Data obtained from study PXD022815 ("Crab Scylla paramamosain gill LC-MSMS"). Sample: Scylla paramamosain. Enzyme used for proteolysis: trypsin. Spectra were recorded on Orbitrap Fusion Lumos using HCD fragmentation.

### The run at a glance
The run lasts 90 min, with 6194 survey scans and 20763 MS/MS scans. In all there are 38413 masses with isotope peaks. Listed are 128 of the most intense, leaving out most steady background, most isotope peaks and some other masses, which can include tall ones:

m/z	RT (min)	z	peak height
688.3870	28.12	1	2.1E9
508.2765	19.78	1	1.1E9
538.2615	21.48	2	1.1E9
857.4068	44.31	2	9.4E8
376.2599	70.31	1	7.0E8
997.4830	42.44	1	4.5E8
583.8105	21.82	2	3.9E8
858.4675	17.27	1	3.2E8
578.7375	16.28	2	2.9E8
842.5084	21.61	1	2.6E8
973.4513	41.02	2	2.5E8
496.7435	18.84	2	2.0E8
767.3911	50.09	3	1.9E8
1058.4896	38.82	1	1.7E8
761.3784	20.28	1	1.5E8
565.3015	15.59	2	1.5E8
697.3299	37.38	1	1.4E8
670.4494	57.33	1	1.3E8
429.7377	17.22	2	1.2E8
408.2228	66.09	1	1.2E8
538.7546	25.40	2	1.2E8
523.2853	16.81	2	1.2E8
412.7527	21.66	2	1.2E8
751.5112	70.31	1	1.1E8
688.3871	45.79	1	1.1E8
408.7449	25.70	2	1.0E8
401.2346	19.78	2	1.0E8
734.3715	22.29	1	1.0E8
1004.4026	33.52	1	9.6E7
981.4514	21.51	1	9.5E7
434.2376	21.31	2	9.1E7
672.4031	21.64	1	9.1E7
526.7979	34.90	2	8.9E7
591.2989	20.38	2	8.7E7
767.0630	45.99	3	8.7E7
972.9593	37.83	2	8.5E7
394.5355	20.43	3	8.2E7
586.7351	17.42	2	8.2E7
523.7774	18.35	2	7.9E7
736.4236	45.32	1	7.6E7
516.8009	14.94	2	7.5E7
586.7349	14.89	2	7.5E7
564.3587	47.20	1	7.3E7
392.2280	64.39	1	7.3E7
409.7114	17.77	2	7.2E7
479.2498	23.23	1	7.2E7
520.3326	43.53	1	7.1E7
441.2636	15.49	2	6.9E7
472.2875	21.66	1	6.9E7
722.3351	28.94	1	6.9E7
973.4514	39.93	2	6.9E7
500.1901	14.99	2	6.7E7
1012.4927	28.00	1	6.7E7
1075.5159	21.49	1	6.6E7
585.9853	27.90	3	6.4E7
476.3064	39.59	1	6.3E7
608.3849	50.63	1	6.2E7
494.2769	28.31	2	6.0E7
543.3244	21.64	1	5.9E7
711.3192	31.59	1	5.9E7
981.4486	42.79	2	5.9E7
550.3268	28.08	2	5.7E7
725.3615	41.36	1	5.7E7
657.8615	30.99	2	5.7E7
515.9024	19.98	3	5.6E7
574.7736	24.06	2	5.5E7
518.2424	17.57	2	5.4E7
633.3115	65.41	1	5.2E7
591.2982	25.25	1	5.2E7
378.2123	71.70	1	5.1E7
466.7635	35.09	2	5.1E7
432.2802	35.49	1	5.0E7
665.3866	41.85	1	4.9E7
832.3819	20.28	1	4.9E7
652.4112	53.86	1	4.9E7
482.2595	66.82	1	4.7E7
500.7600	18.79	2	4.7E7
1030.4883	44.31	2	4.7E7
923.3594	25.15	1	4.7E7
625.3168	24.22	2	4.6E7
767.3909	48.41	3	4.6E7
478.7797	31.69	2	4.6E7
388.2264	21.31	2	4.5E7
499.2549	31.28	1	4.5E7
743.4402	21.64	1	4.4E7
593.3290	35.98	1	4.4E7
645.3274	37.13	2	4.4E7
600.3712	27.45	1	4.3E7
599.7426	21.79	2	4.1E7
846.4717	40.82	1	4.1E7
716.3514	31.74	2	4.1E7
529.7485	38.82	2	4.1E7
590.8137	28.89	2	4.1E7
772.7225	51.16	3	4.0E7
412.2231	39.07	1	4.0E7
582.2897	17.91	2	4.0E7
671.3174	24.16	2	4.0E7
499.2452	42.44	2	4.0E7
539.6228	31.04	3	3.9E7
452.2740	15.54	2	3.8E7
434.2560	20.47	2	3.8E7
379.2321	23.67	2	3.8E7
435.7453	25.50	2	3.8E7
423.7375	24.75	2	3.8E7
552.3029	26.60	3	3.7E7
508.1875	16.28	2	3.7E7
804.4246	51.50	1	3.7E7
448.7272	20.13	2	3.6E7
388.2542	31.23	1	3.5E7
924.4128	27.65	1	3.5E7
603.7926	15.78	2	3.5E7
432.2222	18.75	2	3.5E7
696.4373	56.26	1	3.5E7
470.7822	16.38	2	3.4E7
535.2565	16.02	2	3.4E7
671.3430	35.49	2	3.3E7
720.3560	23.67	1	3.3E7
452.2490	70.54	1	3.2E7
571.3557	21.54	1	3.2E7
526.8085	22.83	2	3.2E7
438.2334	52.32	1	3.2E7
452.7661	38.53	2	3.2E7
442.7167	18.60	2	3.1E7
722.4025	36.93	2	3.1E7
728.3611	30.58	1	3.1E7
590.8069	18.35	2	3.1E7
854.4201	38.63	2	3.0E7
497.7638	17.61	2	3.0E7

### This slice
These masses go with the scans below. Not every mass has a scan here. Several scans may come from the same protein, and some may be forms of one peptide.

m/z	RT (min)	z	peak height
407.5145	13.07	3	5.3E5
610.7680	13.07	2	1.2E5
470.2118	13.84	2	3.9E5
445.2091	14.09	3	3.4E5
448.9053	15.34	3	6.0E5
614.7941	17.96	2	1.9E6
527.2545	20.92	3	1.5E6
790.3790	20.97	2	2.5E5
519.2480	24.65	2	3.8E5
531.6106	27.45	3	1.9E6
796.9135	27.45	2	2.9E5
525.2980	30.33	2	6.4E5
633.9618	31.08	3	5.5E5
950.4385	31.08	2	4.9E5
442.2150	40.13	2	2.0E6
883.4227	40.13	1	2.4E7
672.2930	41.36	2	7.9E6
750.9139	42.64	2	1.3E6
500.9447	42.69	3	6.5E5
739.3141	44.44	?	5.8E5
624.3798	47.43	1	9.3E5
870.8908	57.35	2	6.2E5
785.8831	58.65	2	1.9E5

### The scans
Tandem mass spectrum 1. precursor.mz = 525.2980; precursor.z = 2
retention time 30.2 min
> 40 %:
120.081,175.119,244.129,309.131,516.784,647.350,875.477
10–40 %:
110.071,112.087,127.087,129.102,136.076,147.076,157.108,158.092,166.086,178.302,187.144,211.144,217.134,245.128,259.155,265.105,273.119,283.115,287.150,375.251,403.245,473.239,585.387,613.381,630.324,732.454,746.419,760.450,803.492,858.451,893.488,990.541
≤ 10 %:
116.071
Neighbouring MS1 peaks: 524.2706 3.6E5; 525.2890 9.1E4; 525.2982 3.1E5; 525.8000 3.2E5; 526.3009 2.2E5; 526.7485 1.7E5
ID: RFVPLFDR [99%]
Fragment annotation: y1 (175.119), y5 (647.350), y6 (746.419), y7 (893.488), b3 (403.245), b5 (613.381), b6 (760.450), b7 (875.477), y1-H2O (157.108), y1-NH3 (158.092), y2-NH3 (273.119), y5-NH3 (630.324), b2-NH3 (287.150), b7-NH3 (858.451), a3 (375.251), a5 (585.387), a6 (732.454), prec-NH3 2+ (516.784), internal-PL (211.144), internal-PLFD (473.239), immonium R-NH3 (112.087), immonium F (120.081)

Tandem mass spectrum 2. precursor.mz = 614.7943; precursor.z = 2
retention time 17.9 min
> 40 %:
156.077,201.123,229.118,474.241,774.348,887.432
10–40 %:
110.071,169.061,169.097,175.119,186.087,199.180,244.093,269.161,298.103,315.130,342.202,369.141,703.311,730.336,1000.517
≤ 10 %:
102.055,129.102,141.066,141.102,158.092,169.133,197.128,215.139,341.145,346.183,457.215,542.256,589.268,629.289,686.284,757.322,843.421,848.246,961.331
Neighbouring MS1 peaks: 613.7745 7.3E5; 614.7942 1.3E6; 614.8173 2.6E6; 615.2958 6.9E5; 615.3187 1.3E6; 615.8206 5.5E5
ID: ANEALTSGSELH [99%]
Fragment annotation: y1 (156.077), y2 (269.161), y5 (542.256), y6 (629.289), y7 (730.336), y8 (843.421), b2 (186.087), b3 (315.130), b2-NH3 (169.061), b3-NH3 (298.103), b4-NH3 (369.141), a2 (158.092), immonium E (102.055), immonium H (110.071)

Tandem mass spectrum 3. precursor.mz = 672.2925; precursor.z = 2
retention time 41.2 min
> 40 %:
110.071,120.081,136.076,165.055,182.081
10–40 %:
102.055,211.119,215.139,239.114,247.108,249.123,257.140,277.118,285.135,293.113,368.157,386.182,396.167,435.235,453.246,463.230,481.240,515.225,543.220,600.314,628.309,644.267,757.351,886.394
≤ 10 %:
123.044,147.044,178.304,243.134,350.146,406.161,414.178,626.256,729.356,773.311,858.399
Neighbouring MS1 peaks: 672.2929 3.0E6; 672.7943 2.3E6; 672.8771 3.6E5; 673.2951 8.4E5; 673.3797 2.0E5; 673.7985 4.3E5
ID: LETHFEEFEY [99%]
Fragment annotation: y1 (182.081), b2 (243.134), b4 (481.240), b5 (628.309), b6 (757.351), b7 (886.394), y2-H2O (293.113), b4-H2O (463.230), a2 (215.139), a4 (453.246), a5 (600.314), a6 (729.356), a7 (858.399), internal-TH-CO (211.119), internal-TH (239.114), internal-FE-CO (249.123), internal-HF-CO (257.140), internal-FE (277.118), internal-HF (285.135), internal-ETH-H2O (350.146), internal-ETH (368.157), internal-THF (386.182), internal-HFE-H2O (396.167), internal-FEE (406.161), internal-HFE (414.178), internal-ETHF (515.225), internal-HFEE (543.220), immonium E (102.055), immonium H (110.071), immonium F (120.081), immonium Y (136.076)

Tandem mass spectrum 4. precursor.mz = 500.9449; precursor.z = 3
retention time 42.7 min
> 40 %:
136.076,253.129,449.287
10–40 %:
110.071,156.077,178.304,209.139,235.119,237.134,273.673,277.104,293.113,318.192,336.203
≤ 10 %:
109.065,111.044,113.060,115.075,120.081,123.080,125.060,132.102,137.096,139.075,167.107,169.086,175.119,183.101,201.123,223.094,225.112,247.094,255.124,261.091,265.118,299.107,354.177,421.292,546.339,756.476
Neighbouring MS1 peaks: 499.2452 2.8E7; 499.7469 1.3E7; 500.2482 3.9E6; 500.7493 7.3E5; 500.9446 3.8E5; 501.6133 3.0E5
ID: HVVLPPLYEVTPH [99%]
Fragment annotation: y1 (156.077), y2 (253.129), y3 (354.177), b2 (237.134), b3 (336.203), b4 (449.287), b5 (546.339), b5 2+ (273.673), b7 (756.476), y2-H2O (235.119), b3-H2O (318.192), a2 (209.139), a4 (421.292), internal-VT (201.123), internal-YE-CO (265.118), internal-YE (293.113), immonium H (110.071), immonium Y (136.076)

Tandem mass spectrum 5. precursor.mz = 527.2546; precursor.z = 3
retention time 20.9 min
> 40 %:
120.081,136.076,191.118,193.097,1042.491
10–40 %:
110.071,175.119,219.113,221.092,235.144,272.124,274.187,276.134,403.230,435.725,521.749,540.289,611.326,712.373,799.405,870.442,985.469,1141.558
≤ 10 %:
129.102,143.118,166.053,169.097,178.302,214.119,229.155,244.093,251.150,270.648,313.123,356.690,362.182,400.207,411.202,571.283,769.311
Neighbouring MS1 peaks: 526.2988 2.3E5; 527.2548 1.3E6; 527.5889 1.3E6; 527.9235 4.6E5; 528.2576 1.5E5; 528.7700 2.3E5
ID: AFGYVGDASTAHEVR [99%]
Fragment annotation: y1 (175.119), y2 (274.187), y3 (403.230), y4 (540.289), y4 2+ (270.648), y5 (611.326), y6 (712.373), y6 2+ (356.690), y7 (799.405), y7 2+ (400.207), y8 (870.442), y8 2+ (435.725), y9 (985.469), y10 (1042.491), y10 2+ (521.749), y11 (1141.558), y11 2+ (571.283), b2 (219.113), b3 (276.134), a2 (191.118), internal-GY-CO (193.097), internal-GY (221.092), internal-GDA (244.093), internal-VGD (272.124), immonium H (110.071), immonium F (120.081), immonium Y (136.076)

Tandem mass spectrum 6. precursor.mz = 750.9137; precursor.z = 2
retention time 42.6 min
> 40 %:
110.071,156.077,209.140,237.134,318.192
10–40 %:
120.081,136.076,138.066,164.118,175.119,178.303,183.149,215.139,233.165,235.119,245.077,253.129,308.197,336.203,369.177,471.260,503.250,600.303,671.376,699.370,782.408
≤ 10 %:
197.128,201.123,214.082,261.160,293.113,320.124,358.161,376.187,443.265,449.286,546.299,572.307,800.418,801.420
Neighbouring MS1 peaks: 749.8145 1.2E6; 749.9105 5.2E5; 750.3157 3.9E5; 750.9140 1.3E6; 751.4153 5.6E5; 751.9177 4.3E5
The same neutral mass as scan 4, in a different charge state and at about the same time. Shared peaks include scan 4's b2, b3, b4, y1 and y2.
ID: HVVLPPLYEVTPH [65%]
Fragment annotation: y1 (156.077), y2 (253.129), b2 (237.134), b3 (336.203), b4 (449.286), y1-H2O (138.066), y2-H2O (235.119), b3-H2O (318.192), a2 (209.140), internal-VT (201.123), internal-YE (293.113), internal-LPP (308.197), internal-PPLY (471.260), internal-PLYE (503.250), internal-PPLYE (600.303), internal-PPLYEV (699.370), immonium H (110.071), immonium Y (136.076)

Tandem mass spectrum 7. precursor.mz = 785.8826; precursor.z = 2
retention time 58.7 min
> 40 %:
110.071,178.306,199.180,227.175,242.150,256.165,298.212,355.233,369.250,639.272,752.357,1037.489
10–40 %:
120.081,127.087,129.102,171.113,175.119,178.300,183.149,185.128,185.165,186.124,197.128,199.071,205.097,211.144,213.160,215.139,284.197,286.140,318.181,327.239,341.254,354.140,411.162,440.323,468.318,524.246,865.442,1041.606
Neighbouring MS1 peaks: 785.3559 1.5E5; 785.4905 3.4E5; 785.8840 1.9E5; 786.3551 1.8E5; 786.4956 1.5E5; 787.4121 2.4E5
ID: DTHGIDILGDVIESS [99%]
Fragment annotation: b3 (354.140), b4 (411.162), b5 (524.246), b6 (639.272), b7 (752.357), b8 (865.442), b10 (1037.489), b2-H2O (199.071), internal-ILG (284.197), internal-GID (286.140), immonium H (110.071)

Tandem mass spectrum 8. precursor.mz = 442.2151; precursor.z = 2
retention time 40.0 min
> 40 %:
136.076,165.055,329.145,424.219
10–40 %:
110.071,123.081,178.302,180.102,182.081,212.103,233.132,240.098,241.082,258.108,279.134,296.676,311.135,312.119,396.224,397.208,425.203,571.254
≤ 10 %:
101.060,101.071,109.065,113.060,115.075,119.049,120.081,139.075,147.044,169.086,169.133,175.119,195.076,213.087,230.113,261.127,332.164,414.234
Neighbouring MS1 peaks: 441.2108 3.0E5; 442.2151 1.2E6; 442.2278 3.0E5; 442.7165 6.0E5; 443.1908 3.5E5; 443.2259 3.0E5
ID: QEALM[Oxidation]LY [95%]
Fragment annotation: y1 (182.081), b2 (258.108), b3 (329.145), b2-H2O (240.098), b2-NH3 (241.082), b3-H2O (311.135), b3-NH3 (312.119), b4-H2O (424.219), b4-NH3 (425.203), b5-H2O (571.254), a1 (101.071), a2 (230.113), internal-LM[Oxidation]-CO (233.132), internal-LM[Oxidation] (261.127), internal-ALM[Oxidation] (332.164), immonium Y (136.076)

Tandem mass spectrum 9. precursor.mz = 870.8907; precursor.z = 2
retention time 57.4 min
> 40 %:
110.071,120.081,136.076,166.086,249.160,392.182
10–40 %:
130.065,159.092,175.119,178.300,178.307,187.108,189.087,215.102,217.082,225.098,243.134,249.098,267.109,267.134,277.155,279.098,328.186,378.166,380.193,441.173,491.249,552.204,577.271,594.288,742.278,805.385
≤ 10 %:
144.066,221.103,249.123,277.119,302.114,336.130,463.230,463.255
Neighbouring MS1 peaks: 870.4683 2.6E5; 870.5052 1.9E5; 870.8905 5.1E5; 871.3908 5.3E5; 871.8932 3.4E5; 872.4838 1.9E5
ID: LYDVLEHSTDWDTF [75%]
Fragment annotation: y1 (166.086), y2 (267.134), b2 (277.155), b3 (392.182), b4 (491.249), y2-H2O (249.123), a2 (249.160), a4 (463.255), internal-DV-CO (187.108), internal-ST (189.087), internal-DV (215.102), internal-TD (217.082), internal-HS (225.098), internal-LE (243.134), internal-EH-H2O (249.098), internal-EH (267.109), internal-YD (279.098), internal-DW (302.114), internal-DVL (328.186), internal-YDV (378.166), internal-LEH (380.193), internal-HSTD (441.173), immonium H (110.071), immonium F (120.081), immonium Y (136.076), immonium W (159.092)

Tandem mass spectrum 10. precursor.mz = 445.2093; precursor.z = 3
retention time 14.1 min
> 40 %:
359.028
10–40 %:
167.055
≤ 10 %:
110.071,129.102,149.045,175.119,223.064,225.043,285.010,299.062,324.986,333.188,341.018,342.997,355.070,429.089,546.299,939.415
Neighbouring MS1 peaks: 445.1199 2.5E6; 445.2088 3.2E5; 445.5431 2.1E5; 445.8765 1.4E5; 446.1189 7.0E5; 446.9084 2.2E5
ID: LSGHYDDGGVSAR [90%]
Fragment annotation: y1 (175.119), y3 (333.188), y6 (546.299), y9 (939.415), immonium H (110.071)

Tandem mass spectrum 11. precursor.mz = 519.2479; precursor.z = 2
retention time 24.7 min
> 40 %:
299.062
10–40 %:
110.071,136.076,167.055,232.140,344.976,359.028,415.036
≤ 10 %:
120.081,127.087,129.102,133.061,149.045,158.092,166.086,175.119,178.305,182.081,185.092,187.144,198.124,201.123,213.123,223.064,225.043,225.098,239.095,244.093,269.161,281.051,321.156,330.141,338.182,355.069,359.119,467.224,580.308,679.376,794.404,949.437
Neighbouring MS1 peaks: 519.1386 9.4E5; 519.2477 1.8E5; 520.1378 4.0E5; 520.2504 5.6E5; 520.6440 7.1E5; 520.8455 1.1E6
ID: DQDVLEYR [99%]
Fragment annotation: y1 (175.119), y2 (338.182), y3 (467.224), y4 (580.308), y5 (679.376), y6 (794.404), b2 (244.093), b3 (359.119), y1-NH3 (158.092), y2-NH3 (321.156), immonium Y (136.076)

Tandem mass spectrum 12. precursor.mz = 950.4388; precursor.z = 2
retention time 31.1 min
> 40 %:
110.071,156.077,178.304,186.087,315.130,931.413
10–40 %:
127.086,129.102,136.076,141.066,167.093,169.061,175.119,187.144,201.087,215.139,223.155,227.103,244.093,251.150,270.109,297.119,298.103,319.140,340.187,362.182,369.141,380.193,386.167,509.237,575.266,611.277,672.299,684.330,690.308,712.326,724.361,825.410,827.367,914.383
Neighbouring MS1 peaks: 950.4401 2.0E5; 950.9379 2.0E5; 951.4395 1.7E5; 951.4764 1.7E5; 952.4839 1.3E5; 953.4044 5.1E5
Compared with scan 2, this peptide measures about 671.29 Da heavier. The peaks in common include that scan's b2, b3 and y1.
ID: ANEALTSGSELHLEEYH [90%]
Fragment annotation: y1 (156.077), y2 (319.140), y5 (690.308), y6 (827.367), b2 (186.087), b3 (315.130), b4 (386.167), y5-H2O (672.299), b2-NH3 (169.061), b3-H2O (297.119), b3-NH3 (298.103), b4-NH3 (369.141), internal-LT-CO (187.144), internal-EA (201.087), internal-LT (215.139), internal-LH-CO (223.155), internal-NE (244.093), internal-LH (251.150), internal-ELH-H2O (362.182), internal-ELH (380.193), internal-HLEE (509.237), immonium H (110.071), immonium Y (136.076)

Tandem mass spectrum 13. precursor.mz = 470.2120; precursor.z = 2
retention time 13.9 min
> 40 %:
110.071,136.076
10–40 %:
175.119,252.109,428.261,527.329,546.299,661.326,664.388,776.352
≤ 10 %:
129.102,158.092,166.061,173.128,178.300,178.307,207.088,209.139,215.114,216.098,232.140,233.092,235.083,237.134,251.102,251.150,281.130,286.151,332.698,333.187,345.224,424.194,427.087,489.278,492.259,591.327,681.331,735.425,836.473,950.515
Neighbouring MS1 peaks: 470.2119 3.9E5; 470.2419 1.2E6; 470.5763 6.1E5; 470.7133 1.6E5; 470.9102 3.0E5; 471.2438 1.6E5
Compared with scan 10, the neutral mass is about 394.20 Da lighter. The peaks in common include that scan's y1, y3 and y6.
ID: YDDGGVSAR [99%]
Fragment annotation: y1 (175.119), y3 (333.187), y5 (489.278), y6 (546.299), y7 (661.326), y8 (776.352), y1-NH3 (158.092), a2 (251.102), immonium Y (136.076)

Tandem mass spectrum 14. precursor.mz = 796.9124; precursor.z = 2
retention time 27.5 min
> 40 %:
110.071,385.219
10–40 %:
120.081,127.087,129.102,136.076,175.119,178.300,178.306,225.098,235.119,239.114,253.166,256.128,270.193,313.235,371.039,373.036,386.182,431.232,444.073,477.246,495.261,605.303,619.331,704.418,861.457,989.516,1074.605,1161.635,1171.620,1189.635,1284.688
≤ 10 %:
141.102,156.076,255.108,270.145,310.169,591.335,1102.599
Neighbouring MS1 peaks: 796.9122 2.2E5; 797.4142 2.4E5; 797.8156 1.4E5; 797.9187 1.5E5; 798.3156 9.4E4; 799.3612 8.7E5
ID: IRDPHLEQLSHTF [99%]
Fragment annotation: b2 (270.193), b3 (385.219), b5 (619.331), b7 (861.457), b7 2+ (431.232), b8 (989.516), b8 2+ (495.261), b9 (1102.599), b10 (1189.635), y3-H2O (386.182), b2-NH3 (253.166), b10-H2O (1171.620), a5 (591.335), a9 (1074.605), a10 (1161.635), internal-SH (225.098), internal-PH (235.119), internal-HT (239.114), internal-PHLE (477.246), internal-PHLEQ (605.303), immonium H (110.071), immonium F (120.081)

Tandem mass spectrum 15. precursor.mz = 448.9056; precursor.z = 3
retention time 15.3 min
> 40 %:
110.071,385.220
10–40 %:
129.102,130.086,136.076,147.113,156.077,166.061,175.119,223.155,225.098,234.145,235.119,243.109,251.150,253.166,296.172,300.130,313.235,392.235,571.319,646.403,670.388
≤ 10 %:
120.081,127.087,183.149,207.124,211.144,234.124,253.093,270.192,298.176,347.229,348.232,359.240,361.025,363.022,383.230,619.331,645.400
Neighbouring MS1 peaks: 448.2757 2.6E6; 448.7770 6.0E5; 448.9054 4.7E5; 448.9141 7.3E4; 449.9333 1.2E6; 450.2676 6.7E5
Against scan 14, this peptide measures about 248.12 Da lighter. Recurring here: scan 14's b2, b3 and b5.
ID: IRDPHLEQLSH [99%]
Fragment annotation: y1 (156.077), y2 (243.109), b2 (270.192), b3 (385.220), b5 (619.331), y2-H2O (225.098), b2-NH3 (253.166), b2-NH3 2+ (127.087), immonium H (110.071)

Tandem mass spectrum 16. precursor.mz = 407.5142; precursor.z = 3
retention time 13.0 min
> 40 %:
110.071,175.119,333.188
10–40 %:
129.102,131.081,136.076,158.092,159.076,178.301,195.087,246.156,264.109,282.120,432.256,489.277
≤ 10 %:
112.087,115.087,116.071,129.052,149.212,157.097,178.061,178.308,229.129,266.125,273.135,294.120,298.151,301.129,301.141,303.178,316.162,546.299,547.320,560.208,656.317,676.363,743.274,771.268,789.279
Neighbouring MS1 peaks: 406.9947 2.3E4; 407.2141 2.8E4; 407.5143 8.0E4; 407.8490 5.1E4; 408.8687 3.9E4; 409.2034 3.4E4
Against scan 10, the neutral mass is about 113.09 Da lighter. Recurring here: that scan's y1, y3 and y6.
ID: SGHYDDGGVSAR [99%]
Fragment annotation: y1 (175.119), y2 (246.156), y3 (333.188), y4 (432.256), y5 (489.277), y6 (546.299), b3 (282.120), b5 (560.208), b8 (789.279), y1-NH3 (158.092), y2-NH3 (229.129), y3-NH3 (316.162), b3-H2O (264.109), b8-H2O (771.268), internal-GV-CO (129.102), internal-SA-CO (131.081), internal-GV (157.097), internal-SA (159.076), internal-GH (195.087), internal-HY-CO (273.135), internal-HY (301.129), immonium H (110.071), immonium R-NH3 (112.087), immonium Y (136.076)

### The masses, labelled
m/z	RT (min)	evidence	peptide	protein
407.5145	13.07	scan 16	SGHYDDGGVSAR	Hemocyanin subunit 1 (A0A0U1ZVT9)
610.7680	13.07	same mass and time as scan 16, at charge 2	SGHYDDGGVSAR	Hemocyanin subunit 1 (A0A0U1ZVT9)
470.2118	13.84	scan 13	YDDGGVSAR	Hemocyanin subunit 1 (A0A0U1ZVT9)
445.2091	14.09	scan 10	LSGHYDDGGVSAR	Hemocyanin subunit 1 (A0A0U1ZVT9)
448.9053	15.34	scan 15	IRDPHLEQLSH	a variant or close relative of Hemocyanin subunit 1 (A0A0U1ZVT9)
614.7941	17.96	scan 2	ANEALTSGSELH	a variant or close relative of Hemocyanin subunit 1 (A0A0U1ZVT9)
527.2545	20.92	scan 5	AFGYVGDASTAHEVR	separase (A0AAW0TS28)
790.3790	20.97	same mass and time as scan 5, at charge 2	AFGYVGDASTAHEVR	separase (A0AAW0TS28)
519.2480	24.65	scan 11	DQDVLEYR	Talin-2 (A0AAW0UWY4)
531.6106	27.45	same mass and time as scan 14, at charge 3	IRDPHLEQLSHTF	a variant or close relative of Hemocyanin subunit 1 (A0A0U1ZVT9)
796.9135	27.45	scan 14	IRDPHLEQLSHTF	a variant or close relative of Hemocyanin subunit 1 (A0A0U1ZVT9)
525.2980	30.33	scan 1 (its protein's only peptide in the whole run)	RFVPLFDR	10 kDa heat shock protein, mitochondrial (D2DSH6) (rests on one peptide)
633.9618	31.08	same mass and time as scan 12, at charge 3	ANEALTSGSELHLEEYH	a variant or close relative of Hemocyanin subunit 1 (A0A0U1ZVT9)
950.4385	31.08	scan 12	ANEALTSGSELHLEEYH	a variant or close relative of Hemocyanin subunit 1 (A0A0U1ZVT9)
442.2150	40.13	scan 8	QEALM[Oxidation]LY	Hemocyanin subunit 1 (A0A0U1ZVT9)
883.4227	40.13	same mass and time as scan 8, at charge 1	QEALM[Oxidation]LY	Hemocyanin subunit 1 (A0A0U1ZVT9)
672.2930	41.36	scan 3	LETHFEEFEY	Hemocyanin subunit 1 (A0A0U1ZVT9)
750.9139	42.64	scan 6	HVVLPPLYEVTPH (uncertain)	Hemocyanin subunit 1 (A0A0U1ZVT9), if the peptide is right
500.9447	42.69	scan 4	HVVLPPLYEVTPH	Hemocyanin subunit 1 (A0A0U1ZVT9)
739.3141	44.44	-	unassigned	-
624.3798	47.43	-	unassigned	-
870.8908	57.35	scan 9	LYDVLEHSTDWDTF (uncertain)	Hemocyanin subunit 1 (A0A0U1ZVT9), if the peptide is right
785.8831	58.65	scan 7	DTHGIDILGDVIESS	a variant or close relative of Hemocyanin subunit 1 (A0A0U1ZVT9)

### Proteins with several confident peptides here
- Scans 2, 3, 4, 7, 8, 10, 12, 13, 14, 15 and 16: 11 peptides of Hemocyanin subunit 1 (A0A0U1ZVT9) or of its close relatives. Scans 6 and 9 may belong here too.